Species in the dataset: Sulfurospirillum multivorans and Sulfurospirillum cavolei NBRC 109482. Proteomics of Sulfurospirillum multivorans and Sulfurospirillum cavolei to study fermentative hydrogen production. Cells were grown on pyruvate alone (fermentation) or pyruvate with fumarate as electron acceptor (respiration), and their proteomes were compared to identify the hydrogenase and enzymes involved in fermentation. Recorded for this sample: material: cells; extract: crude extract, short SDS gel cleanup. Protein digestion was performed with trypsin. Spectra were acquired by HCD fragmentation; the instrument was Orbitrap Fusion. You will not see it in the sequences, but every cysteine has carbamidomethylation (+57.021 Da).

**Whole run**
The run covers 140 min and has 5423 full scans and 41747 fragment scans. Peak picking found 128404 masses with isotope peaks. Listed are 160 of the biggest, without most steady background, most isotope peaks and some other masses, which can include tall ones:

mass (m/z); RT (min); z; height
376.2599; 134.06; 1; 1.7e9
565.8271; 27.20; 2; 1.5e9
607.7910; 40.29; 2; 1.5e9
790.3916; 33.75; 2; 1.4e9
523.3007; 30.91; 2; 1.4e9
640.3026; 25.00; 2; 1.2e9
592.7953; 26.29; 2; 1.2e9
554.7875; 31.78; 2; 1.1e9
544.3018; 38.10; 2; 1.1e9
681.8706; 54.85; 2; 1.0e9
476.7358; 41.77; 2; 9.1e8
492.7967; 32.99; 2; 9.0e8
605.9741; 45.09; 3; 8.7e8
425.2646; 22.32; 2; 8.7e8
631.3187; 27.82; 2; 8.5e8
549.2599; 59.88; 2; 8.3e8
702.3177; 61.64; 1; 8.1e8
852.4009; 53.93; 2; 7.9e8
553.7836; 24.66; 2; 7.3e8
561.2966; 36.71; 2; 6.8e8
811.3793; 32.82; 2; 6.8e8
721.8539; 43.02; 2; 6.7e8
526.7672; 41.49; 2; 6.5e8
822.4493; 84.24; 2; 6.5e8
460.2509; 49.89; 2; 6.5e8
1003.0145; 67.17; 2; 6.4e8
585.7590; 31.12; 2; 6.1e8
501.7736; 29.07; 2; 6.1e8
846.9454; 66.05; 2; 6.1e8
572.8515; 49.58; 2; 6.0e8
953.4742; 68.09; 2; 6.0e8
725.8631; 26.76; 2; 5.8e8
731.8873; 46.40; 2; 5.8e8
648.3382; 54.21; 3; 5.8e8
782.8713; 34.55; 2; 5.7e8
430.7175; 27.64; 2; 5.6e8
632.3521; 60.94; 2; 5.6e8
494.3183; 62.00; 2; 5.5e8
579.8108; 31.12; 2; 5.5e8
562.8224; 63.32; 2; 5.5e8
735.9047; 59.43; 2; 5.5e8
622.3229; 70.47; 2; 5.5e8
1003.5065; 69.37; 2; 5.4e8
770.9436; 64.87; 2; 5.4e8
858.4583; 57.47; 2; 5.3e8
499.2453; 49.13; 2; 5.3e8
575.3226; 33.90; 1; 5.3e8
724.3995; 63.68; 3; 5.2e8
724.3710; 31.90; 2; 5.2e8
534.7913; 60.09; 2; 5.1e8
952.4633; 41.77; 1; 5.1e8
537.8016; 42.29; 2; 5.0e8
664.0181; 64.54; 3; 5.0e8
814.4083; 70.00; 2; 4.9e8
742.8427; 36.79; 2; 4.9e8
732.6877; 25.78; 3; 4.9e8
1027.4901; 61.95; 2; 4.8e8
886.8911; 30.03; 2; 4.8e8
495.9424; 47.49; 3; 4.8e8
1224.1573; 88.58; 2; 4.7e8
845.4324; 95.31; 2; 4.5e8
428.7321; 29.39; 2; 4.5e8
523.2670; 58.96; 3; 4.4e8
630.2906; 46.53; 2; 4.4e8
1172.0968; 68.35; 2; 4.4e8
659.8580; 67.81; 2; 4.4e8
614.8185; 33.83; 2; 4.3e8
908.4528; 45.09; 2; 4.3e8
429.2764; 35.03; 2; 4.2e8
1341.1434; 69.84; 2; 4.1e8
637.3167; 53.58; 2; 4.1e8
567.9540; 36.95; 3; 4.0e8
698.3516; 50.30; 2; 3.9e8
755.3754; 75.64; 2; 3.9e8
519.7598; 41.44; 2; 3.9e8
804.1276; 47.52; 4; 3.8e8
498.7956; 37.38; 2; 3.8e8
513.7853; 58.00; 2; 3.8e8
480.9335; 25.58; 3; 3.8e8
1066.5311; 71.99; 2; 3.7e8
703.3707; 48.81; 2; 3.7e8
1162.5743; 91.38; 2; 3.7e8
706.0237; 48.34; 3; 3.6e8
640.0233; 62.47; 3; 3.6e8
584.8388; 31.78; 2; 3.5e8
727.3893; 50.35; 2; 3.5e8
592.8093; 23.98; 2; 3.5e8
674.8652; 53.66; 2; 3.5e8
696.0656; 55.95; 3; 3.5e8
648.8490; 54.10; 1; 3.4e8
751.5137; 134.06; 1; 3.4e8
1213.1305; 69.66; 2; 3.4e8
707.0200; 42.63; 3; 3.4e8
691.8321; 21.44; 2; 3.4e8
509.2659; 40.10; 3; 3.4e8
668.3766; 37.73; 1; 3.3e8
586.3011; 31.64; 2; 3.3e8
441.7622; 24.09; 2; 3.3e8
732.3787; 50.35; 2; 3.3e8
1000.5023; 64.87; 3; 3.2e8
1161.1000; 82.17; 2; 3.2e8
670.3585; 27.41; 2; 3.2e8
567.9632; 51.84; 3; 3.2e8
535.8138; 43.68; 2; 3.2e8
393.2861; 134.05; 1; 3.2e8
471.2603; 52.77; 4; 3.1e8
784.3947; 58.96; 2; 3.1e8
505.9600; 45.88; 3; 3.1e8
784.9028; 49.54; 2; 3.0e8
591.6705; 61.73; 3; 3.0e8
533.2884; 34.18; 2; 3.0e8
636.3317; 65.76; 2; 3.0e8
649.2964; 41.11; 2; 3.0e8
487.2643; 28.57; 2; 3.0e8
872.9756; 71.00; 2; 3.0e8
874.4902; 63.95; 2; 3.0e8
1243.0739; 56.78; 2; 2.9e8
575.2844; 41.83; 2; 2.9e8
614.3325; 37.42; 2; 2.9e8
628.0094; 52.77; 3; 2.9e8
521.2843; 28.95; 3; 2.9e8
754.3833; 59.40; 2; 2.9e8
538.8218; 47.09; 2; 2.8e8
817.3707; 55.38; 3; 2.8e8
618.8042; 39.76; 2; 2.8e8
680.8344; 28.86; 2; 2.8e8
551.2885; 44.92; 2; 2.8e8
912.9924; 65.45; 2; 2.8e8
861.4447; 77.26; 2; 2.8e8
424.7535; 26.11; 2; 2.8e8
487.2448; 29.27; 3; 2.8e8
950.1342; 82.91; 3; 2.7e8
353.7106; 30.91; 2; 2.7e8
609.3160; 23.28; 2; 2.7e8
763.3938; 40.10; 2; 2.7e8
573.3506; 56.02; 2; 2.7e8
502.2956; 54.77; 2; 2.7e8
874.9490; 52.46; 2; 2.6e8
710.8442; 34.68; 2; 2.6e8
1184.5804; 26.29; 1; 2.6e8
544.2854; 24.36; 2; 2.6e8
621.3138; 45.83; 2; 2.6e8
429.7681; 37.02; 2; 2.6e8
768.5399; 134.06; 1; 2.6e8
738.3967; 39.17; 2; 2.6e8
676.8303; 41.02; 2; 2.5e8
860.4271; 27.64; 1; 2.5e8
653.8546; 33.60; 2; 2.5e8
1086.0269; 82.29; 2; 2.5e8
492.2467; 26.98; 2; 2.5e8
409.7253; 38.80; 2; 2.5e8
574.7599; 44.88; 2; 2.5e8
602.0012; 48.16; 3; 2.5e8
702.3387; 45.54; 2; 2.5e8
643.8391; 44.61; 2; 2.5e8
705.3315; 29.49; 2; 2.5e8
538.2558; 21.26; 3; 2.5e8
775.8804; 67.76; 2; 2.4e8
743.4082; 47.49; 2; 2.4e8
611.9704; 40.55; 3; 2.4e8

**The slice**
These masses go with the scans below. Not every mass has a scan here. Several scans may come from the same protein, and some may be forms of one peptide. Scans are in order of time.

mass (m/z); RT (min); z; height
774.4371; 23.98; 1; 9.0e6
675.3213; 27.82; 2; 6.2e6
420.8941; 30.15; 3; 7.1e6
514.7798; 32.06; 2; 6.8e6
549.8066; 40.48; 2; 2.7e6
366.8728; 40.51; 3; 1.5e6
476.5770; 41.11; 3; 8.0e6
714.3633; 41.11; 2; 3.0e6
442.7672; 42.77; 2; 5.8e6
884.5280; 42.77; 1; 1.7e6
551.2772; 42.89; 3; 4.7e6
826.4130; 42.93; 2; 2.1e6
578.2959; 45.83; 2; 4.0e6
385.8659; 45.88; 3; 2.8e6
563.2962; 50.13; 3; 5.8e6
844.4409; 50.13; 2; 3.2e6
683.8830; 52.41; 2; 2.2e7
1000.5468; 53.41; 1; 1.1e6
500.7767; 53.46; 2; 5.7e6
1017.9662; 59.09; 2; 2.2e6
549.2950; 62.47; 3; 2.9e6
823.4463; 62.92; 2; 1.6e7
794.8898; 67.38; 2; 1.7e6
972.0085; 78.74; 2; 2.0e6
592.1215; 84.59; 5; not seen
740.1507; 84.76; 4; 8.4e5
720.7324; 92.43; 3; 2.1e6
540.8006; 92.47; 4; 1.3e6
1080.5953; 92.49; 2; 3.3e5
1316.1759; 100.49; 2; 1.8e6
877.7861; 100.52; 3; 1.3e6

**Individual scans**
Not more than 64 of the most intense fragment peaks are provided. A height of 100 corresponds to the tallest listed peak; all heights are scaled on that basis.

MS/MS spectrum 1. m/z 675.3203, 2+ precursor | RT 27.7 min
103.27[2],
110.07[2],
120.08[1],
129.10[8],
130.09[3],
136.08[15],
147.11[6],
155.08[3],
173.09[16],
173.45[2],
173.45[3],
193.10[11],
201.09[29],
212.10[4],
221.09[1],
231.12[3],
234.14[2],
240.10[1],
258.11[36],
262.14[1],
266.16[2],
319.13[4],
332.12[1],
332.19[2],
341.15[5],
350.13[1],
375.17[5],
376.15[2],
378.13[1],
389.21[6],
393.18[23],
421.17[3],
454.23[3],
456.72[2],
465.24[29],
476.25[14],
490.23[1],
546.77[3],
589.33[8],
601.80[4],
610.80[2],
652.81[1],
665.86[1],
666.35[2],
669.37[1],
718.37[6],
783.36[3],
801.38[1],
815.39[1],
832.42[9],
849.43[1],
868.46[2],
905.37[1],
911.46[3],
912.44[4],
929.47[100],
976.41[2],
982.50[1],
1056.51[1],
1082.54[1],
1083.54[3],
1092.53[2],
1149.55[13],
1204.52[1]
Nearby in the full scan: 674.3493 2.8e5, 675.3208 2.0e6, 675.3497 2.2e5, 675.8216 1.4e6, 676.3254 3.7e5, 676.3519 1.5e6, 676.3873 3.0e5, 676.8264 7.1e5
Match: AEGYPNELSGGQK
Confidence: 0.99
From: Probable ABC transporter ATP-binding protein PEB1C (SMUL_0183, A0AA86AIU0)
Annotated peaks: 147.11 y1, 332.19 y3, 389.21 y4, 476.25 y5, 589.33 y6, 718.37 y7, 832.42 y8, 929.47 y9, 465.24 y9++, 1092.53 y10, 546.77 y10++, 1149.55 y11, 201.09 b2, 258.11 b3, 421.17 b4, 129.10 y1-H2O, 130.09 y1-NH3, 815.39 y8-NH3, 911.46 y9-H2O, 912.44 y9-NH3, 456.72 y9-NH3++, 240.10 b3-H2O, 173.09 a2, 393.18 a4, 193.10 int(GY-CO), 212.10 int(PN), 221.09 int(GY), 332.12 int(EGY-H2O), 341.15 int(PNE), 350.13 int(EGY), 375.17 int(YPN), 454.23 int(PNEL), 136.08 imm(Y)

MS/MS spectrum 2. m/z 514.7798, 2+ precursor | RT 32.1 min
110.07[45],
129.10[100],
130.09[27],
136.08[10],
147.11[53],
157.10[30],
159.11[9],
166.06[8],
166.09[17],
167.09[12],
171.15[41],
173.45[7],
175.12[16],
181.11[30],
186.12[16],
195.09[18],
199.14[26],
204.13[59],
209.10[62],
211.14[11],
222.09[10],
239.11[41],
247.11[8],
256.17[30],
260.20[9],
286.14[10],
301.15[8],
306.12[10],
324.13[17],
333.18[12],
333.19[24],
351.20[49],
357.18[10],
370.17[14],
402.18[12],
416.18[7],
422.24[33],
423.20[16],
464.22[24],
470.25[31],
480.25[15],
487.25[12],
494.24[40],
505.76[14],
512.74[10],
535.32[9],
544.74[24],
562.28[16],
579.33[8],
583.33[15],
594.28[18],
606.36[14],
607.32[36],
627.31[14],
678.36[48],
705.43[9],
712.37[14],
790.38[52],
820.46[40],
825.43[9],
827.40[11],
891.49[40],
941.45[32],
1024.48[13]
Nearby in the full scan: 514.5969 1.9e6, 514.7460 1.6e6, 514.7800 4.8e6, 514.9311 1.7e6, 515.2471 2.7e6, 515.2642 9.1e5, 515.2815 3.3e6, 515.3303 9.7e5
Match: HADVAIAFGK
Confidence: 0.99
From: 4-hydroxy-3-methylbut-2-en-1-yl diphosphate synthase (flavodoxin) (ispG, A0AA86AMP0)
Annotated peaks: 147.11 y1, 204.13 y2, 351.20 y3, 422.24 y4, 535.32 y5, 606.36 y6, 705.43 y7, 820.46 y8, 891.49 y9, 209.10 b2, 324.13 b3, 423.20 b4, 494.24 b5, 607.32 b6, 678.36 b7, 825.43 b8, 129.10 y1-H2O, 130.09 y1-NH3, 186.12 y2-H2O, 306.12 b3-H2O, 181.11 a2, 579.33 a6, 286.14 int(ADV), 357.18 int(ADVA), 110.07 imm(H)
Apparently also in the isolation window: GVVVVM[+15.9949]NDEIHSAR [z=3] - 157.10 b2, 175.12 y1, 256.17 b3, 333.19 y3, 470.25 y4, 583.33 y5, 712.37 y6, 827.40 y7, 941.45 y8

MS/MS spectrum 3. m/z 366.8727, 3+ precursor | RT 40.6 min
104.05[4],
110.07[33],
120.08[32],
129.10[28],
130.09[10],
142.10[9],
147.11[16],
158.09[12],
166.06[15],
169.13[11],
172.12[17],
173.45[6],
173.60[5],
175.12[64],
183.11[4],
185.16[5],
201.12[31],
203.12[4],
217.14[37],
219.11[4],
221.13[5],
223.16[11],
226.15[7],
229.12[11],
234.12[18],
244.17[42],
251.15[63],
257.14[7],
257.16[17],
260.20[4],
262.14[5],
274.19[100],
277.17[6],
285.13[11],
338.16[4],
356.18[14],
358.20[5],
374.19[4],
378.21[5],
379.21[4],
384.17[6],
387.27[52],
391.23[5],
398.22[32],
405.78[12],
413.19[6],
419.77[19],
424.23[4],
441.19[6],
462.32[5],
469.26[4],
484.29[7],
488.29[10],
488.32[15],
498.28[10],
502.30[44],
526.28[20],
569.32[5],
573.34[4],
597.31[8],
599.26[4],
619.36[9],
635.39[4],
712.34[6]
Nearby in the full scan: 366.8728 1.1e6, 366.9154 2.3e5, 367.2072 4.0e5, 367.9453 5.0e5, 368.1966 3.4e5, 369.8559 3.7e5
Match: LHFAGADIVR
Confidence: 0.99
From: 4-hydroxy-3-methylbut-2-en-1-yl diphosphate synthase (flavodoxin) (ispG, A0AA86AMP0)
Annotated peaks: 175.12 y1, 274.19 y2, 387.27 y3, 502.30 y4, 573.34 y5, 251.15 b2, 398.22 b3, 469.26 b4, 526.28 b5, 597.31 b6, 712.34 b7, 158.09 y1-NH3, 257.16 y2-NH3, 484.29 y4-H2O, 223.16 a2, 498.28 a5, 569.32 a6, 201.12 int(DI-CO), 219.11 int(FA), 229.12 int(DI), 257.14 int(HF-CO), 285.13 int(HF), 413.19 int(HFAG), 110.07 imm(H), 120.08 imm(F)

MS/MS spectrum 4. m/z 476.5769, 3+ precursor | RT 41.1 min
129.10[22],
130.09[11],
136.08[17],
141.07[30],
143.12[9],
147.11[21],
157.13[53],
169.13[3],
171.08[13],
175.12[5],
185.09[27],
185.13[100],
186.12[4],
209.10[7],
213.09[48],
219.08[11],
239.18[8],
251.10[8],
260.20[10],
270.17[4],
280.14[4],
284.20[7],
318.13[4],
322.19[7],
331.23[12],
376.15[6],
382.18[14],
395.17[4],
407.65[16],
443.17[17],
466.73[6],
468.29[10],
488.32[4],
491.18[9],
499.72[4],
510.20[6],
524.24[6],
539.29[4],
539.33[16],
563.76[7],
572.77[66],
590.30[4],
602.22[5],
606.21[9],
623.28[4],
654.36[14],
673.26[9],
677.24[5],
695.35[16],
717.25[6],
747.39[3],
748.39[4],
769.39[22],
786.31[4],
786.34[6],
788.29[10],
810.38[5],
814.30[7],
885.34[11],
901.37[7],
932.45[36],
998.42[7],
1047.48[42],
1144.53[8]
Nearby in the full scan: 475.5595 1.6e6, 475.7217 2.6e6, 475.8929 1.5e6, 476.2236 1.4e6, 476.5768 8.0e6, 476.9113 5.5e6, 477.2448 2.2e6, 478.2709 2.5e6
Match: LAVPDYDDAHALK
Confidence: 0.99
From: 4-hydroxy-3-methylbut-2-en-1-yl diphosphate synthase (flavodoxin) (ispG, A0AA86AMP0)
Annotated peaks: 147.11 y1, 260.20 y2, 331.23 y3, 468.29 y4, 539.33 y5, 270.17 y5++, 654.36 y6, 769.39 y7, 932.45 y8, 466.73 y8++, 1047.48 y9, 524.24 y9++, 1144.53 y10, 572.77 y10++, 382.18 y10+++, 185.13 b2, 284.20 b3, 129.10 y1-H2O, 130.09 y1-NH3, 563.76 y10-H2O++, 157.13 a2, 185.09 int(PD-CO), 209.10 int(AH), 213.09 int(PD), 280.14 int(AHA), 322.19 int(HAL), 376.15 int(PDY), 395.17 int(DAHA), 491.18 int(PDYD), 606.21 int(PDYDD), 677.24 int(PDYDDA), 136.08 imm(Y)

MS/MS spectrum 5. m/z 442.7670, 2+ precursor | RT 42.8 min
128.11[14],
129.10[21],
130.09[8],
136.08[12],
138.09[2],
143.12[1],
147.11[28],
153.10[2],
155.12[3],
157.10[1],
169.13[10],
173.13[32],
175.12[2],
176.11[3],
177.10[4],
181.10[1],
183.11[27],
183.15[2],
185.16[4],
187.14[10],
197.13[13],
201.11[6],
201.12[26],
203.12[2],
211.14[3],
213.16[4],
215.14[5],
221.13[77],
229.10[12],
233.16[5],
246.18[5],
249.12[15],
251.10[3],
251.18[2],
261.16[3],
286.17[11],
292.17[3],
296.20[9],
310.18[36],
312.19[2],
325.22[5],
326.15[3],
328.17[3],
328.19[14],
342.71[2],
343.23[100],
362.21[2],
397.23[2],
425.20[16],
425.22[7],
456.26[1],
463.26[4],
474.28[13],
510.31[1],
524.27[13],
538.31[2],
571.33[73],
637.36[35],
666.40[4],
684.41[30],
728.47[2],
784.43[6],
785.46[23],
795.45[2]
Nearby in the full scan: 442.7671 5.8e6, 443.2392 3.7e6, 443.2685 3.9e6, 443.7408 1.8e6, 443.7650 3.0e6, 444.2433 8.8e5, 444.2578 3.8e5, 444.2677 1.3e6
Match: VTLPMPVK
Confidence: 0.99
From: Large ribosomal subunit protein bL32 (rpmF, A0AA86DX46)
Annotated peaks: 147.11 y1, 246.18 y2, 343.23 y3, 474.28 y4, 571.33 y5, 286.17 y5++, 684.41 y6, 342.71 y6++, 785.46 y7, 201.12 b2, 129.10 y1-H2O, 130.09 y1-NH3, 325.22 y3-H2O, 456.26 y4-H2O, 183.11 b2-H2O, 296.20 b3-H2O, 173.13 a2, 169.13 int(PV-CO), 183.15 int(LP-CO), 187.14 int(TL-CO), 197.13 int(PV), 201.11 int(PM-CO), 211.14 int(LP), 215.14 int(TL), 229.10 int(PM), 312.19 int(TLP), 326.15 int(PMP), 328.17 int(MPV), 425.22 int(PMPV)
Apparently also in the isolation window: TFLVDYK [z=2] - 249.12 b2, 310.18 y2, 362.21 b3, 425.20 y3, 524.27 y4, 637.36 y5, 784.43 y6

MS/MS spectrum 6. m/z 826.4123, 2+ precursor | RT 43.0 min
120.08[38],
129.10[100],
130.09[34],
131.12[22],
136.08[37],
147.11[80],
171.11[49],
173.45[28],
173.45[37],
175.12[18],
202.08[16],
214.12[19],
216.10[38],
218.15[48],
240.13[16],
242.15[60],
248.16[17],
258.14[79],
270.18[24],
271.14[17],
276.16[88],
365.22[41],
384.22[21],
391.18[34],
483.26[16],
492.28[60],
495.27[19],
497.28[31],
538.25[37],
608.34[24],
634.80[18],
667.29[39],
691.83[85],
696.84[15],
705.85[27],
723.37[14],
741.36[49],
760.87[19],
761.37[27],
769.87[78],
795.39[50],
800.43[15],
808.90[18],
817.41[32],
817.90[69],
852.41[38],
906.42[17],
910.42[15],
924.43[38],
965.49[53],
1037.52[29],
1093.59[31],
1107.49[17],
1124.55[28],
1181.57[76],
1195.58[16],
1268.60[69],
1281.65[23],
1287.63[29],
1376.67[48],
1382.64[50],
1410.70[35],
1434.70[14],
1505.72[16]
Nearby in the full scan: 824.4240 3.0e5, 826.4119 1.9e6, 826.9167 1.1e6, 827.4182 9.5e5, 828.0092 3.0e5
Match: IGVNSGSLEKEFDEK
Confidence: 0.99
From: 4-hydroxy-3-methylbut-2-en-1-yl diphosphate synthase (flavodoxin) (ispG, A0AA86AMP0)
Annotated peaks: 147.11 y1, 276.16 y2, 391.18 y3, 538.25 y4, 667.29 y5, 795.39 y6, 924.43 y7, 1037.52 y8, 1124.55 y9, 1181.57 y10, 1268.60 y11, 634.80 y11++, 1382.64 y12, 691.83 y12++, 741.36 y13++, 769.87 y14++, 171.11 b2, 270.18 b3, 384.22 b4, 1376.67 b13, 1505.72 b14, 129.10 y1-H2O, 130.09 y1-NH3, 258.14 y2-H2O, 906.42 y7-H2O, 760.87 y14-H2O++, 817.41 p-H2O++, 817.90 p-NH3++, 202.08 int(NS), 214.12 int(VN), 271.14 int(GVN), 120.08 imm(F), 761.37 y14-H2O++ M+1
Apparently also in the isolation window: LQEGMKIEDTAAFAK [z=2] - 218.15 y2, 242.15 b2, 365.22 y3, 608.34 y6, 723.37 y7, 800.43 b7, 852.41 y8, 965.49 y9, 1093.59 y10, 1281.65 y12, 1287.63 b12, 1410.70 y13, 1434.70 b13

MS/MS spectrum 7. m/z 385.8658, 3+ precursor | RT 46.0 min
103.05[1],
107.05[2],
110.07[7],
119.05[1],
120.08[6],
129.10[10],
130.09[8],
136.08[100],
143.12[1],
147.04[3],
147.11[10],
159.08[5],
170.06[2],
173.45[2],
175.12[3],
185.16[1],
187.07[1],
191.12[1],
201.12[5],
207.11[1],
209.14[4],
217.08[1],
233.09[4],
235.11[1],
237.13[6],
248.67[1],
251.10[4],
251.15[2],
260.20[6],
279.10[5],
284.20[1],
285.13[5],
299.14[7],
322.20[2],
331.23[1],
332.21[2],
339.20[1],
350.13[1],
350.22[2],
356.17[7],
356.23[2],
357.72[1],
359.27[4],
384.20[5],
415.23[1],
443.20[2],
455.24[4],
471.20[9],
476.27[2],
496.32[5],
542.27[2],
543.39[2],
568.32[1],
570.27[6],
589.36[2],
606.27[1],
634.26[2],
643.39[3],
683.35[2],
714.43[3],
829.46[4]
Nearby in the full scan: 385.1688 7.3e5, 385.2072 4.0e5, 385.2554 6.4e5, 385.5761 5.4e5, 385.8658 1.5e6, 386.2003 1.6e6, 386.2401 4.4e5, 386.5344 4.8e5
Match: YYDAFHVLK
Confidence: 0.99
From: Probable ABC transporter ATP-binding protein PEB1C (SMUL_0183, A0AA86AIU0)
Annotated peaks: 147.11 y1, 260.20 y2, 359.27 y3, 496.32 y4, 248.67 y4++, 643.39 y5, 322.20 y5++, 714.43 y6, 357.72 y6++, 829.46 y7, 415.23 y7++, 129.10 y1-H2O, 130.09 y1-NH3, 299.14 a2, 159.08 int(DA-CO), 187.07 int(DA), 209.14 int(HV-CO), 237.13 int(HV), 251.10 int(YD-CO), 279.10 int(YD), 285.13 int(FH), 350.13 int(YDA), 350.22 int(HVL), 356.17 int(AFH), 384.20 int(FHV), 455.24 int(AFHV), 471.20 int(DAFH), 110.07 imm(H), 120.08 imm(F), 136.08 imm(Y)

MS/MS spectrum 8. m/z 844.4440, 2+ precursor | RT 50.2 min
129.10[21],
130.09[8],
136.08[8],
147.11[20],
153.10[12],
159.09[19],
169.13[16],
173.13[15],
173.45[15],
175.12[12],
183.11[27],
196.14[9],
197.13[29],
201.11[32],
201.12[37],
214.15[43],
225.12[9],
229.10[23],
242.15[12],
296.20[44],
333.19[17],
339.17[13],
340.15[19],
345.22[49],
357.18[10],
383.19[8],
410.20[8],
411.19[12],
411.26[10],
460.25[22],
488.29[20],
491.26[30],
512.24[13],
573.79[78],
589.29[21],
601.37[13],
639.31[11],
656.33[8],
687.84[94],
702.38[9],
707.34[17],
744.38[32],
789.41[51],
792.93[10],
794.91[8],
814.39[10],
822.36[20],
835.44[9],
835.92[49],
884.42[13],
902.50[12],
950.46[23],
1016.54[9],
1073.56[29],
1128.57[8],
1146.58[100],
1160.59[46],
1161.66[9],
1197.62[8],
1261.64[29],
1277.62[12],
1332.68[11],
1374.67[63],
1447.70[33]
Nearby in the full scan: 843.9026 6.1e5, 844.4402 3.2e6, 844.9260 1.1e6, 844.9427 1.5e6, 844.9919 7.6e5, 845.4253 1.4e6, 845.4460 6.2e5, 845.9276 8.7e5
Compared with scan 5, the neutral mass is about 803.35 Da heavier. The peaks in common include that scan's b2 and y1. Shifted by that mass, divided by the ion's charge: scan 5's y3 to 1146.58 (y10 here), y4 to 1277.62 (y11 here), y5 to 1374.67 (y12 here), y5++ to 687.84 (y12++ here), y6++ to 744.38 (y13++ here).
Match: VTLPMPVKDTDGTWK
Confidence: 0.99
From: Large ribosomal subunit protein bL32 (rpmF, A0AA86DX46)
Annotated peaks: 147.11 y1, 333.19 y2, 491.26 y4, 707.34 y6, 822.36 y7, 950.46 y8, 1146.58 y10, 573.79 y10++, 1277.62 y11, 639.31 y11++, 1374.67 y12, 687.84 y12++, 744.38 y13++, 794.91 y14++, 201.12 b2, 411.26 b4, 1197.62 b11, 129.10 y1-H2O, 130.09 y1-NH3, 1128.57 y10-H2O, 183.11 b2-H2O, 296.20 b3-H2O, 173.13 a2, 835.44 p-H2O++, 835.92 p-NH3++, 169.13 int(PV-CO), 197.13 int(PV), 201.11 int(PM-CO), 229.10 int(PM), 656.33 int(PVKDTD), 159.09 imm(W)

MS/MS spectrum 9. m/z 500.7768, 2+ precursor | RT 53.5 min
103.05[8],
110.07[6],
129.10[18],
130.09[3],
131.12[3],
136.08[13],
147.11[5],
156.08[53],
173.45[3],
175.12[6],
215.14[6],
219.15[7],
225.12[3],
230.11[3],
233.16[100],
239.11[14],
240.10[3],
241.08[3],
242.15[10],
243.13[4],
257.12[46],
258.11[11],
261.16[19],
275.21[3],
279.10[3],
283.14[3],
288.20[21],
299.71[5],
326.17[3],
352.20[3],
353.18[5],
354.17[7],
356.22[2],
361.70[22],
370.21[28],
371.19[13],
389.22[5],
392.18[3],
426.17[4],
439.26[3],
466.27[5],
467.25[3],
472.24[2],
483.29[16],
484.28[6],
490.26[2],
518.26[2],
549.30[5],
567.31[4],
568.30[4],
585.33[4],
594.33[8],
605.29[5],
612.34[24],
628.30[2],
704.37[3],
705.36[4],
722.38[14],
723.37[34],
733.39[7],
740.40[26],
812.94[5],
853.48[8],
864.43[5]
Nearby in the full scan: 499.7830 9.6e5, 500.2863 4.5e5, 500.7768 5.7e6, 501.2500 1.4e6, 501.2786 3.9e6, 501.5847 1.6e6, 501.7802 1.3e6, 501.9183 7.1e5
Match: FLQEILTH
Confidence: 0.99
From: Probable ABC transporter ATP-binding protein PEB1C (SMUL_0183, A0AA86AIU0)
Annotated peaks: 156.08 y1, 257.12 y2, 370.21 y3, 483.29 y4, 242.15 y4++, 612.34 y5, 740.40 y6, 853.48 y7, 261.16 b2, 389.22 b3, 518.26 b4, 239.11 y2-H2O, 352.20 y3-H2O, 594.33 y5-H2O, 722.38 y6-H2O, 723.37 y6-NH3, 361.70 y6-H2O++, 233.16 a2, 215.14 int(LT), 225.12 int(EI-H2O), 230.11 int(QE-CO), 240.10 int(QE-H2O), 243.13 int(EI), 258.11 int(QE), 353.18 int(LQE-H2O), 356.22 int(EIL), 371.19 int(LQE), 484.28 int(LQEI), 110.07 imm(H)
Apparently also in the isolation window: VFYDLMKDSDIR [z=3] - 175.12 y1, 288.20 y2, 490.26 y4, 605.29 y5, 733.39 y6, 864.43 y7

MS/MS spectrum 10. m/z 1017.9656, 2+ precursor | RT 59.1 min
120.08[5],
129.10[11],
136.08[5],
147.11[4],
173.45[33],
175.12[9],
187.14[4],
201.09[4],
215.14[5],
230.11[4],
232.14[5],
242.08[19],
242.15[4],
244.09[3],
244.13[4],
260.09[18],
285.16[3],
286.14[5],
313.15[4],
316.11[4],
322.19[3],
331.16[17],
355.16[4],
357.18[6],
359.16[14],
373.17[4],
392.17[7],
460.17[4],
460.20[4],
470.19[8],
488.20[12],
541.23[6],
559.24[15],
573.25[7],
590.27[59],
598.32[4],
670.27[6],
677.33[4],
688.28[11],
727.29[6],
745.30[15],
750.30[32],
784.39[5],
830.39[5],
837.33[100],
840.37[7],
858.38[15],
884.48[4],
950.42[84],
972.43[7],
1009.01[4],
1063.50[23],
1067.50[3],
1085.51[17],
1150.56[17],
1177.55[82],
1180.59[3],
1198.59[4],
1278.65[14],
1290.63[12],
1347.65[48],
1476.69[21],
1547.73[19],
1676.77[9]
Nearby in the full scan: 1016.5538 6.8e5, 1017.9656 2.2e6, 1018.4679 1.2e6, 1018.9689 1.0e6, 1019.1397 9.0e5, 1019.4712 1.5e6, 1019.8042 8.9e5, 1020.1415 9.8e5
Match: DSGVEAEGINIISCPTCGR
Confidence: 0.99
From: 4-hydroxy-3-methylbut-2-en-1-yl diphosphate synthase (flavodoxin) (ispG, A0AA86AMP0)
Annotated peaks: 175.12 y1, 232.14 y2, 392.17 y3, 590.27 y5, 750.30 y6, 837.33 y7, 950.42 y8, 1063.50 y9, 1177.55 y10, 1290.63 y11, 1347.65 y12, 1476.69 y13, 1547.73 y14, 1676.77 y15, 260.09 b3, 359.16 b4, 488.20 b5, 559.24 b6, 688.28 b7, 745.30 b8, 858.38 b9, 972.43 b10, 1085.51 b11, 1198.59 b12, 573.25 y5-NH3, 242.08 b3-H2O, 470.19 b5-H2O, 541.23 b6-H2O, 670.27 b7-H2O, 727.29 b8-H2O, 840.37 b9-H2O, 1067.50 b11-H2O, 1180.59 b12-H2O, 331.16 a4, 460.20 a5, 830.39 a9, 201.09 int(EA), 244.13 int(SGV), 285.16 int(GIN), 286.14 int(GVE), 357.18 int(GVEA), 373.17 int(SGVE)

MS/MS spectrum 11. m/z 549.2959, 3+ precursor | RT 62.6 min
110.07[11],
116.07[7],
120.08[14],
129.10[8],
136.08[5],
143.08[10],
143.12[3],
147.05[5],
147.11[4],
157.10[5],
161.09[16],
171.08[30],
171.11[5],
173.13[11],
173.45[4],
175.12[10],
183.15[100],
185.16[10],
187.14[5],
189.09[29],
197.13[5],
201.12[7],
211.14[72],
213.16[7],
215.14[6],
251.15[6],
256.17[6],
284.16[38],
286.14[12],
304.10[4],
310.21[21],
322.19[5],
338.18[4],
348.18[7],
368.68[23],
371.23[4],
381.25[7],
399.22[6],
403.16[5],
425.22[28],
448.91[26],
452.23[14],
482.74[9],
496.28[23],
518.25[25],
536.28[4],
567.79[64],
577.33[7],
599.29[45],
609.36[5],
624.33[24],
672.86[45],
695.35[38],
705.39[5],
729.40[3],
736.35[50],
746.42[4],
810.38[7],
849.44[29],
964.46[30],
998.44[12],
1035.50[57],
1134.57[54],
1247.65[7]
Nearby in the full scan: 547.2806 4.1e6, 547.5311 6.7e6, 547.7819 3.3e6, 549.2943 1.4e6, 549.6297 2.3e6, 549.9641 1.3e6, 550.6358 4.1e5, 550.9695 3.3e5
Match: STLPIVADIHFNYR
Confidence: 0.99
From: 4-hydroxy-3-methylbut-2-en-1-yl diphosphate synthase (flavodoxin) (ispG, A0AA86AMP0)
Annotated peaks: 175.12 y1, 338.18 y2, 452.23 y3, 599.29 y4, 736.35 y5, 368.68 y5++, 849.44 y6, 425.22 y6++, 964.46 y7, 482.74 y7++, 1035.50 y8, 518.25 y8++, 1134.57 y9, 567.79 y9++, 1247.65 y10, 624.33 y10++, 672.86 y11++, 448.91 y11+++, 729.40 y12++, 189.09 b2, 399.22 b4, 171.08 b2-H2O, 284.16 b3-H2O, 161.09 a2, 371.23 a4, 143.12 int(VA-CO), 171.11 int(VA), 183.15 int(LP-CO), 185.16 int(IV-CO), 187.14 int(TL-CO), 197.13 int(TL-H2O), 211.14 int(LP), 213.16 int(IV), 215.14 int(TL), 251.15 int(IH), 286.14 int(VAD), 310.21 int(PIV), 381.25 int(PIVA), 496.28 int(PIVAD), 609.36 int(PIVADI), 110.07 imm(H), 120.08 imm(F), 136.08 imm(Y)

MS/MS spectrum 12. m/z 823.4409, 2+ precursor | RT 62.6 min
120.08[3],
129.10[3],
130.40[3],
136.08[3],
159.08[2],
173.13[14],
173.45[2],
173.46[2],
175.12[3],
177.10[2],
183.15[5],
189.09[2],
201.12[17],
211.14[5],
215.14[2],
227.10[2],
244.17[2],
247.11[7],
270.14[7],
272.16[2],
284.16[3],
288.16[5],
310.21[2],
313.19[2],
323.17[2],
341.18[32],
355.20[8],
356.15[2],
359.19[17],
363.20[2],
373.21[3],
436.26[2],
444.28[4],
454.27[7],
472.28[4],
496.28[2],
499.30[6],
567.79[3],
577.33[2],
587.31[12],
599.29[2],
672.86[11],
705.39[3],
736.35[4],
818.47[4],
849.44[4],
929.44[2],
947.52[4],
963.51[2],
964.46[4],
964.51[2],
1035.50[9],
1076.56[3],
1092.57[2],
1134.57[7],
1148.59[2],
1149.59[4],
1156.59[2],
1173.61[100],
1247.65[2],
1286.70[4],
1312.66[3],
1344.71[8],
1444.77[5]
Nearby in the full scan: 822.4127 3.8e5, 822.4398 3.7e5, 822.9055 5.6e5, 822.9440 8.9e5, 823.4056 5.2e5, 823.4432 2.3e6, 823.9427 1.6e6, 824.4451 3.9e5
The same neutral mass as scan 11, in a different charge state and at about the same time. Shared peaks include scan 11's y5, y6, y7, y8, y9, y9++, y10 and y11++.
Match: STLPIVADIHFNYR
Confidence: 0.99
From: 4-hydroxy-3-methylbut-2-en-1-yl diphosphate synthase (flavodoxin) (ispG, A0AA86AMP0)
Annotated peaks: 175.12 y1, 599.29 y4, 736.35 y5, 849.44 y6, 964.46 y7, 1035.50 y8, 1134.57 y9, 567.79 y9++, 1247.65 y10, 1344.71 y11, 672.86 y11++, 189.09 b2, 284.16 b3-H2O, 120.08 imm(F), 136.08 imm(Y)
Apparently also in the isolation window: TVSAIPEELQTLTSR [z=2] - 201.12 b2, 288.16 b3, 359.19 b4, 363.20 y3, 472.28 b5, 577.33 y5, 705.39 y6, 818.47 y7, 947.52 y8, 1076.56 y9, 1173.61 y10, 1286.70 y11, 1444.77 y13

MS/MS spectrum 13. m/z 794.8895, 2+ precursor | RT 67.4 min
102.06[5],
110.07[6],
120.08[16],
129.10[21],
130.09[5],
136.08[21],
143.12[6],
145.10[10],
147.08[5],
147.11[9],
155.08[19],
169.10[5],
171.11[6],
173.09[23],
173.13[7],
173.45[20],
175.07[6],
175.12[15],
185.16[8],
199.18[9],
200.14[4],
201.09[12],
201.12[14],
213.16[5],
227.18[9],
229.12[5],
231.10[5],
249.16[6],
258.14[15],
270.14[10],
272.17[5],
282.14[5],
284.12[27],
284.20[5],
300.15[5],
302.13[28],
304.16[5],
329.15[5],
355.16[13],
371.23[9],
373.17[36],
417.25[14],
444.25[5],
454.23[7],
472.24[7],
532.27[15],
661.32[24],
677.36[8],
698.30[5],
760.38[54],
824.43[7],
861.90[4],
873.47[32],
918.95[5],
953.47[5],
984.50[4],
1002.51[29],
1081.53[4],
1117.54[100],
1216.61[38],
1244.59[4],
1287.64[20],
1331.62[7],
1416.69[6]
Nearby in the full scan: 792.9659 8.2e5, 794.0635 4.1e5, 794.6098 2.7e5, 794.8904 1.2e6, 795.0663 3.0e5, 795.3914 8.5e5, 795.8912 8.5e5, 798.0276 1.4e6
Match: ATEAVDEIVEDIER
Confidence: 0.99
From: protein acetyllysine N-acetyltransferase (SMUL_2127, A0AA86E071)
Annotated peaks: 175.12 y1, 304.16 y2, 417.25 y3, 532.27 y4, 661.32 y5, 760.38 y6, 873.47 y7, 1002.51 y8, 1117.54 y9, 1216.61 y10, 1287.64 y11, 1416.69 y12, 173.09 b2, 302.13 b3, 373.17 b4, 472.24 b5, 984.50 y8-H2O, 155.08 b2-H2O, 284.12 b3-H2O, 355.16 b4-H2O, 454.23 b5-H2O, 698.30 b7-H2O, 145.10 a2, 444.25 a5, 143.12 int(AV-CO), 171.11 int(AV), 185.16 int(IV-CO), 201.09 int(EA), 201.12 int(VE-CO), 213.16 int(IV), 229.12 int(VE), 231.10 int(TE), 282.14 int(EAV-H2O), 300.15 int(EAV), 102.06 imm(E)

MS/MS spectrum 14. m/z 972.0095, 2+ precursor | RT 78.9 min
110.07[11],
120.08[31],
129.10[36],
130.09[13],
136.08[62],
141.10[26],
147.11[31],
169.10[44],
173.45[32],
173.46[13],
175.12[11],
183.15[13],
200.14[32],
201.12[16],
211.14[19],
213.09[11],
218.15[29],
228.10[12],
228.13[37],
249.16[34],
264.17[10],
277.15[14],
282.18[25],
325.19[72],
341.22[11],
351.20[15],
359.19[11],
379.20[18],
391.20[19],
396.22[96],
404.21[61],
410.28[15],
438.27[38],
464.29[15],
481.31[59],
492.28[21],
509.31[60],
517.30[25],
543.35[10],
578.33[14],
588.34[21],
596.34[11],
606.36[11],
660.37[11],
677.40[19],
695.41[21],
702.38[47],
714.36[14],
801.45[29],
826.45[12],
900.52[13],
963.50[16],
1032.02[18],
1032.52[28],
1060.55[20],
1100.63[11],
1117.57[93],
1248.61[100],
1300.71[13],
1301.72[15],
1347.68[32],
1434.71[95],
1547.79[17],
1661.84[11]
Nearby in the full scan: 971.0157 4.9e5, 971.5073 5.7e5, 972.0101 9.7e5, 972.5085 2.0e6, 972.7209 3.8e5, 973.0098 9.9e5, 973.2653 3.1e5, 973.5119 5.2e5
Match: APLNISVMGCVVNAIGEAK
Confidence: 0.99
From: 4-hydroxy-3-methylbut-2-en-1-yl diphosphate synthase (flavodoxin) (ispG, A0AA86AMP0)
Annotated peaks: 147.11 y1, 218.15 y2, 404.21 y4, 517.30 y5, 588.34 y6, 702.38 y7, 801.45 y8, 900.52 y9, 1060.55 y10, 1117.57 y11, 1248.61 y12, 1347.68 y13, 1434.71 y14, 1547.79 y15, 1661.84 y16, 169.10 b2, 282.18 b3, 396.22 b4, 509.31 b5, 596.34 b6, 695.41 b7, 826.45 b8, 129.10 y1-H2O, 130.09 y1-NH3, 200.14 y2-H2O, 201.12 y2-NH3, 264.17 b3-H2O, 379.20 b4-NH3, 492.28 b5-NH3, 578.33 b6-H2O, 677.40 b7-H2O, 141.10 a2, 481.31 a5, 963.50 p-NH3++, 183.15 int(PL-CO), 211.14 int(PL), 228.13 int(LN), 325.19 int(PLN), 341.22 int(LNI), 438.27 int(PLNI)

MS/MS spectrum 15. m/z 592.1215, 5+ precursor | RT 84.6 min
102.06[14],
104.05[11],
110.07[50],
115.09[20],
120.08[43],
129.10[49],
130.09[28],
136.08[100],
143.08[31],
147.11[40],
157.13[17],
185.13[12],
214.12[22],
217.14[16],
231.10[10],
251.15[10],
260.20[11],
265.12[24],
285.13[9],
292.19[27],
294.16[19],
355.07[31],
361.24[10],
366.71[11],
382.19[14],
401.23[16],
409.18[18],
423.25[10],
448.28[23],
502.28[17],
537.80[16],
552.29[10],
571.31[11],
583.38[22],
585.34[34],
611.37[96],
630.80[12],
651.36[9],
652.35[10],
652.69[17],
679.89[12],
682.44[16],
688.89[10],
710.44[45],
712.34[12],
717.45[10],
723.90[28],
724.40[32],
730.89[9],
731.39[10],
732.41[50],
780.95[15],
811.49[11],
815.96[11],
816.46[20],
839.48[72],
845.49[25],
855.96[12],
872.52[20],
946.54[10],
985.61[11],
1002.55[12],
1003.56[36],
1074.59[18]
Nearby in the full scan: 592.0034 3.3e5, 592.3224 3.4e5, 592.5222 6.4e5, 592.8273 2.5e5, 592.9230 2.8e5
Match: MLRPLVEYPFHLGVTEAGTLFHSTIK
Confidence: 0.99
From: 4-hydroxy-3-methylbut-2-en-1-yl diphosphate synthase (flavodoxin) (ispG, A0AA86AMP0)
Annotated peaks: 147.11 y1, 260.20 y2, 361.24 y3, 448.28 y4, 585.34 y5, 732.41 y6, 366.71 y6++, 845.49 y7, 423.25 y7++, 946.54 y8, 1003.56 y9, 502.28 y9++, 1074.59 y10, 537.80 y10++, 730.89 y14++, 855.96 y16++, 652.35 y18+++, 401.23 b3, 611.37 b5, 710.44 b6, 839.48 b7, 1002.55 b8, 129.10 y1-H2O, 130.09 y1-NH3, 217.14 a2, 583.38 a5, 682.44 a6, 811.49 a7, 231.10 int(TE), 251.15 int(HL), 285.13 int(FH), 382.19 int(PFH), 552.29 int(PFHLG), 651.36 int(PFHLGV), 102.06 imm(E), 104.05 imm(M), 110.07 imm(H), 120.08 imm(F), 136.08 imm(Y), 652.69 y18+++ M+1, 731.39 y14++ M+1

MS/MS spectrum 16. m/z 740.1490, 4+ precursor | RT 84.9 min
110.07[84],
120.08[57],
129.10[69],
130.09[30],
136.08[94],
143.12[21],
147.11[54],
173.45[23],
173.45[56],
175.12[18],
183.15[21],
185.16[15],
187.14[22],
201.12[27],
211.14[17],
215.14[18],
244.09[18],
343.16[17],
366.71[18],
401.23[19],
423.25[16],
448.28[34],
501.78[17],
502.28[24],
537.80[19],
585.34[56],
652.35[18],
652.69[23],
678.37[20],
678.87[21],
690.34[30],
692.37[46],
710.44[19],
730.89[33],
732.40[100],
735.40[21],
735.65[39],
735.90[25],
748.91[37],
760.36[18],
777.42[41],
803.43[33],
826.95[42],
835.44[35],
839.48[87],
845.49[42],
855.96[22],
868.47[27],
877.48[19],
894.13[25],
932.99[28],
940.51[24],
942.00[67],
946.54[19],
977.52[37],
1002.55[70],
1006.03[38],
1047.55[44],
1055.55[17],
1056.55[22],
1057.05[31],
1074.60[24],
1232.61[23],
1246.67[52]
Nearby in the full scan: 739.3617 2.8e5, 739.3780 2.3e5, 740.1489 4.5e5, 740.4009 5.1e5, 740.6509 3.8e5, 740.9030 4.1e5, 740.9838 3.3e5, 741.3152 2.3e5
Match: MLRPLVEYPFHLGVTEAGTLFHSTIK via the M+1 peak
Confidence: 0.99
From: 4-hydroxy-3-methylbut-2-en-1-yl diphosphate synthase (flavodoxin) (ispG, A0AA86AMP0)
Annotated peaks: 147.11 y1, 448.28 y4, 585.34 y5, 732.40 y6, 366.71 y6++, 845.49 y7, 423.25 y7++, 946.54 y8, 502.28 y9++, 1074.60 y10, 537.80 y10++, 730.89 y14++, 855.96 y16++, 652.35 y18+++, 678.87 y24++++, 401.23 b3, 201.12 b3++, 710.44 b6, 839.48 b7, 1002.55 b8, 501.78 b8++, 1246.67 b10, 692.37 b11++, 748.91 b12++, 777.42 b13++, 826.95 b14++, 877.48 b15++, 942.00 b16++, 977.52 b17++, 1006.03 b18++, 1056.55 b19++, 129.10 y1-H2O, 130.09 y1-NH3, 868.47 b15-H2O++, 932.99 b16-H2O++, 1047.55 b19-H2O++, 735.40 p-H2O++++, 735.65 p-NH3++++, 183.15 int(PL-CO), 187.14 int(TL-CO), 211.14 int(PL), 215.14 int(TL), 110.07 imm(H), 120.08 imm(F), 136.08 imm(Y), 652.69 y18+++ M+1, 735.90 p-NH3++++ M+1, 1057.05 b19++ M+1

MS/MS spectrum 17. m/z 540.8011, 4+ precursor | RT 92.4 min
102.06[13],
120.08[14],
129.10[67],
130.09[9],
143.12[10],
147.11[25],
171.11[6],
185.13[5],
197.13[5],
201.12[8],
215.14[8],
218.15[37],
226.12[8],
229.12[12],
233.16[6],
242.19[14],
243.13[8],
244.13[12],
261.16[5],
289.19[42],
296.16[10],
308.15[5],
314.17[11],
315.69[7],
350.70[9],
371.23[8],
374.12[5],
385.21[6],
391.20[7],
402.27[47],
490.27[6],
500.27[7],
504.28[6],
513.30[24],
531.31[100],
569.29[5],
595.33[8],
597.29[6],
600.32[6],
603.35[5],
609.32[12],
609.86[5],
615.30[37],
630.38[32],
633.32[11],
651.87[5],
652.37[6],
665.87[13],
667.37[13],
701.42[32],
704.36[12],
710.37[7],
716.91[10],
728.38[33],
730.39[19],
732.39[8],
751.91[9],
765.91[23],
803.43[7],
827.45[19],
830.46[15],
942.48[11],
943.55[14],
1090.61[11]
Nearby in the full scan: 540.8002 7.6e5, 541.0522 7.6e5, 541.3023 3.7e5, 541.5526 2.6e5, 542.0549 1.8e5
Match: LKEEDLVDKFLEAVELAAK
Confidence: 0.99
From: 4-hydroxy-3-methylbut-2-en-1-yl diphosphate synthase (flavodoxin) (ispG, A0AA86AMP0)
Annotated peaks: 147.11 y1, 218.15 y2, 289.19 y3, 402.27 y4, 531.31 y5, 630.38 y6, 315.69 y6++, 701.42 y7, 830.46 y8, 943.55 y9, 1090.61 y10, 609.86 y11++, 667.37 y12++, 716.91 y13++, 242.19 b2, 371.23 b3, 500.27 b4, 615.30 b5, 308.15 b5++, 728.38 b6, 827.45 b7, 942.48 b8, 609.32 b10++, 665.87 b11++, 730.39 b12++, 765.91 b13++, 129.10 y1-H2O, 130.09 y1-NH3, 201.12 y2-NH3, 513.30 y5-H2O, 597.29 b5-H2O, 710.37 b6-H2O, 600.32 b10-H2O++, 143.12 int(AV-CO), 171.11 int(AV), 185.13 int(LA), 215.14 int(LE-CO), 229.12 int(DL), 233.16 int(FL-CO), 243.13 int(LE), 244.13 int(DK), 261.16 int(FL), 296.16 int(LEA-H2O), 314.17 int(LEA), 374.12 int(EED), 385.21 int(ELAA), 391.20 int(DKF), 490.27 int(VDKF), 504.28 int(DKFL), 102.06 imm(E), 120.08 imm(F)

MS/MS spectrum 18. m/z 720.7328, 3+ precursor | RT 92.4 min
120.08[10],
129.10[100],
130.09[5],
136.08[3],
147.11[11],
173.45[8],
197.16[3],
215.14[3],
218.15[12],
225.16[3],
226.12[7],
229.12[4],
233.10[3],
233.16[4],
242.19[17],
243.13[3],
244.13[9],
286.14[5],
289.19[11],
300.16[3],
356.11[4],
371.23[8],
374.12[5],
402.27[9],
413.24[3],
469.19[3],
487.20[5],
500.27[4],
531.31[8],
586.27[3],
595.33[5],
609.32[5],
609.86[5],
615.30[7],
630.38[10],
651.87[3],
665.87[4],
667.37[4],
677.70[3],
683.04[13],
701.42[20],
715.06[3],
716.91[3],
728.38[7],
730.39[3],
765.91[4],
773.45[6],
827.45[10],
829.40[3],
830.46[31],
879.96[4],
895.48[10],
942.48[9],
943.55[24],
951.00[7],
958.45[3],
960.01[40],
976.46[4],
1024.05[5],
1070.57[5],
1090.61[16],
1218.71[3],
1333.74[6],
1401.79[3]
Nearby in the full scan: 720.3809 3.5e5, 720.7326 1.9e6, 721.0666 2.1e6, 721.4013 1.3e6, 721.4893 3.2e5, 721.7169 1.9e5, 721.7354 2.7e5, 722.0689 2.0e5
The same neutral mass as scan 17, in a different charge state and at about the same time. Recurring here: scan 17's y6, y7, y8, y9, y10, y11++, y12++ and y13++.
Match: LKEEDLVDKFLEAVELAAK
Confidence: 0.99
From: 4-hydroxy-3-methylbut-2-en-1-yl diphosphate synthase (flavodoxin) (ispG, A0AA86AMP0)
Annotated peaks: 147.11 y1, 218.15 y2, 289.19 y3, 402.27 y4, 531.31 y5, 630.38 y6, 701.42 y7, 830.46 y8, 943.55 y9, 1090.61 y10, 1218.71 y11, 609.86 y11++, 1333.74 y12, 667.37 y12++, 716.91 y13++, 773.45 y14++, 895.48 y16++, 960.01 y17++, 1024.05 y18++, 683.04 y18+++, 242.19 b2, 371.23 b3, 500.27 b4, 615.30 b5, 728.38 b6, 827.45 b7, 942.48 b8, 1070.57 b9, 609.32 b10++, 665.87 b11++, 730.39 b12++, 765.91 b13++, 879.96 b15++, 129.10 y1-H2O, 130.09 y1-NH3, 951.00 y17-H2O++, 225.16 b2-NH3, 715.06 p-NH3+++, 215.14 int(LE-CO), 229.12 int(DL), 243.13 int(LE), 244.13 int(DK), 300.16 int(EAV), 356.11 int(EED-H2O), 374.12 int(EED), 413.24 int(LEAV), 487.20 int(EEDL), 120.08 imm(F)

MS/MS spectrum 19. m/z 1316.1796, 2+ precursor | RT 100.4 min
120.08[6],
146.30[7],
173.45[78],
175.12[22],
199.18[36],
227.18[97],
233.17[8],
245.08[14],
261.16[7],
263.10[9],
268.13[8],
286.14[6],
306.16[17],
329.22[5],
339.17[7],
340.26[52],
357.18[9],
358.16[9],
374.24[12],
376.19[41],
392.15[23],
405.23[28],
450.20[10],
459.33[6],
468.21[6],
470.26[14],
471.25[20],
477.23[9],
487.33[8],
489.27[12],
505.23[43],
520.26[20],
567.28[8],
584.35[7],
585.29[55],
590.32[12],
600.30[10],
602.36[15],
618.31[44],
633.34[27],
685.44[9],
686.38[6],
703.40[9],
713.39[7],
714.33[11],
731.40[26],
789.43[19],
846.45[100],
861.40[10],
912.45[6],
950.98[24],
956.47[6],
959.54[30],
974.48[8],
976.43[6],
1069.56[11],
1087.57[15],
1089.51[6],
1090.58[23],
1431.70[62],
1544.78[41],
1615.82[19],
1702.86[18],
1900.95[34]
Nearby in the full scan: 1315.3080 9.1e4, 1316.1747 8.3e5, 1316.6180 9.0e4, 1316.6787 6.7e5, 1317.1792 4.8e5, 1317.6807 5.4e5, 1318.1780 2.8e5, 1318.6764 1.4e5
Match: IILFDEPTSALDPEMIGGVLDVMR
Confidence: 0.99
From: Probable ABC transporter ATP-binding protein PEB1C (SMUL_0183, A0AA86AIU0)
Annotated peaks: 175.12 y1, 306.16 y2, 405.23 y3, 520.26 y4, 633.34 y5, 789.43 y7, 846.45 y8, 959.54 y9, 1090.58 y10, 1431.70 y13, 1544.78 y14, 1615.82 y15, 1702.86 y16, 1900.95 y18, 950.98 y18++, 227.18 b2, 340.26 b3, 487.33 b4, 602.36 b5, 731.40 b6, 1087.57 b10, 584.35 b5-H2O, 713.39 b6-H2O, 1069.56 b10-H2O, 199.18 a2, 459.33 a4, 703.40 a6, 233.17 int(LF-CO), 245.08 int(DE), 261.16 int(LF), 263.10 int(FD), 268.13 int(PTS-H2O), 286.14 int(PTS), 357.18 int(PTSA), 374.24 int(ILF), 376.19 int(LFD), 392.15 int(FDE), 470.26 int(PTSAL), 489.27 int(ILFD), 505.23 int(LFDE), 585.29 int(PTSALD), 120.08 imm(F)

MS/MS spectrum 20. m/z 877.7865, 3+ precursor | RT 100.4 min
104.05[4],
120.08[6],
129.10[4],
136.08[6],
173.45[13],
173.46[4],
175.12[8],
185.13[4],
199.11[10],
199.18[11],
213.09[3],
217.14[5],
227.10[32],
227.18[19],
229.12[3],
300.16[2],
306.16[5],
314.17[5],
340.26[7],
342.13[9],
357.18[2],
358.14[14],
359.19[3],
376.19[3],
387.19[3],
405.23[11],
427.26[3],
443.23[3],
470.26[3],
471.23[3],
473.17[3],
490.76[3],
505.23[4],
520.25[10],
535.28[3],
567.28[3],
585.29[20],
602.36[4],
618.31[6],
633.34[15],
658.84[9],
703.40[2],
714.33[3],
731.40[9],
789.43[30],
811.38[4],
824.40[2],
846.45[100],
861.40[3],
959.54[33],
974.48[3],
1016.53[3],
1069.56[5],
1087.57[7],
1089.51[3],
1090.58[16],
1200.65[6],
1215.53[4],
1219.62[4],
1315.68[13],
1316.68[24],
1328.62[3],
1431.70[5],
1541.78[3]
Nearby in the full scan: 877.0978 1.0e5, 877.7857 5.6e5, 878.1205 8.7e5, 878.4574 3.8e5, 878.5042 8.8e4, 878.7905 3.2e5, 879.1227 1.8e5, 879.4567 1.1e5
Same neutral mass as scan 19, at another charge and at about the same time. Recurring here: scan 19's y3, y4, y5, y7, y8, y9, y10 and y13.
Match: IILFDEPTSALDPEMIGGVLDVMR
Confidence: 0.99
From: Probable ABC transporter ATP-binding protein PEB1C (SMUL_0183, A0AA86AIU0)
Annotated peaks: 175.12 y1, 306.16 y2, 405.23 y3, 520.25 y4, 633.34 y5, 789.43 y7, 846.45 y8, 959.54 y9, 1090.58 y10, 1219.62 y11, 1316.68 y12, 658.84 y12++, 1431.70 y13, 227.18 b2, 340.26 b3, 602.36 b5, 731.40 b6, 1016.53 b9, 1087.57 b10, 1200.65 b11, 1315.68 b12, 1541.78 b14, 1069.56 b10-H2O, 199.18 a2, 703.40 a6, 185.13 int(AL), 199.11 int(PT), 213.09 int(DP), 227.10 int(EP), 229.12 int(LD), 300.16 int(ALD), 342.13 int(DEP), 357.18 int(PTSA), 358.14 int(PEM), 376.19 int(LFD), 387.19 int(SALD), 427.26 int(VLDV), 470.26 int(PTSAL), 471.23 int(PEMI), 473.17 int(DPEM), 505.23 int(LFDE), 585.29 int(PTSALD), 104.05 imm(M), 120.08 imm(F)

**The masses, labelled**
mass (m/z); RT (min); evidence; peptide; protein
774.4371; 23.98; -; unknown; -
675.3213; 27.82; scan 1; AEGYPNELSGGQK; Probable ABC transporter ATP-binding protein PEB1C (A0AA86AIU0)
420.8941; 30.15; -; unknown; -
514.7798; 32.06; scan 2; HADVAIAFGK; ispG
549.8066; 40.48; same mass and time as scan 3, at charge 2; LHFAGADIVR; ispG
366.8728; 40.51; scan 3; LHFAGADIVR; ispG
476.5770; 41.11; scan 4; LAVPDYDDAHALK; ispG
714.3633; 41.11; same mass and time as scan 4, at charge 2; LAVPDYDDAHALK; ispG
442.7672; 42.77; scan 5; VTLPMPVK; rpmF
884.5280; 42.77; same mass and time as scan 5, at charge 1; VTLPMPVK; rpmF
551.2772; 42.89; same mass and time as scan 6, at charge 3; IGVNSGSLEKEFDEK; ispG
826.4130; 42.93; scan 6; IGVNSGSLEKEFDEK; ispG
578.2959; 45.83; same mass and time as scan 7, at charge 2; YYDAFHVLK; Probable ABC transporter ATP-binding protein PEB1C (A0AA86AIU0)
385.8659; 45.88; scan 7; YYDAFHVLK; Probable ABC transporter ATP-binding protein PEB1C (A0AA86AIU0)
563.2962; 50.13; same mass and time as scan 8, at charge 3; VTLPMPVKDTDGTWK; rpmF
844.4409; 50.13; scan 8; VTLPMPVKDTDGTWK; rpmF
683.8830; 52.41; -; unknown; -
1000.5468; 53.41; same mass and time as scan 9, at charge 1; FLQEILTH; Probable ABC transporter ATP-binding protein PEB1C (A0AA86AIU0)
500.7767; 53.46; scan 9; FLQEILTH; Probable ABC transporter ATP-binding protein PEB1C (A0AA86AIU0)
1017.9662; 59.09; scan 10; DSGVEAEGINIISCPTCGR; ispG
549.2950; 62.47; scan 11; STLPIVADIHFNYR; ispG
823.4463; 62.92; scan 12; STLPIVADIHFNYR; ispG
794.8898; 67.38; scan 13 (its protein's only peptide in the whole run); ATEAVDEIVEDIER; protein acetyllysine N-acetyltransferase (A0AA86E071) (rests on one peptide)
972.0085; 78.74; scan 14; APLNISVMGCVVNAIGEAK; ispG
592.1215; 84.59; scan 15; MLRPLVEYPFHLGVTEAGTLFHSTIK; ispG
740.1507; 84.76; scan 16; MLRPLVEYPFHLGVTEAGTLFHSTIK via the M+1 peak; ispG
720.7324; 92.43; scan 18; LKEEDLVDKFLEAVELAAK; ispG
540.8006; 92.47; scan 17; LKEEDLVDKFLEAVELAAK; ispG
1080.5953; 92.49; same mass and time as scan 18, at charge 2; LKEEDLVDKFLEAVELAAK; ispG
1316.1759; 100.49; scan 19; IILFDEPTSALDPEMIGGVLDVMR; Probable ABC transporter ATP-binding protein PEB1C (A0AA86AIU0)
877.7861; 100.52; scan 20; IILFDEPTSALDPEMIGGVLDVMR; Probable ABC transporter ATP-binding protein PEB1C (A0AA86AIU0)

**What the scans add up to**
- Scans 1, 7, 9, 19 and 20: 4 peptides of Probable ABC transporter ATP-binding protein PEB1C (SMUL_0183, A0AA86AIU0). These scans cover residues 14-22, 134-146, 161-184 and 239-246 of its 246 residues.
- Scans 2, 3, 4, 6, 10, 11, 12, 14, 15, 16, 17 and 18: 9 peptides of 4-hydroxy-3-methylbut-2-en-1-yl diphosphate synthase (flavodoxin) (ispG, A0AA86AMP0). These scans cover residues 46-68, 74-87, 128-142, 187-212, 250-268, 289-317 and 332-350 of its 354 residues.
- Scans 5 and 8: 2 peptides of Large ribosomal subunit protein bL32 (rpmF, A0AA86DX46). These scans cover residues 22-36 of its 50 residues.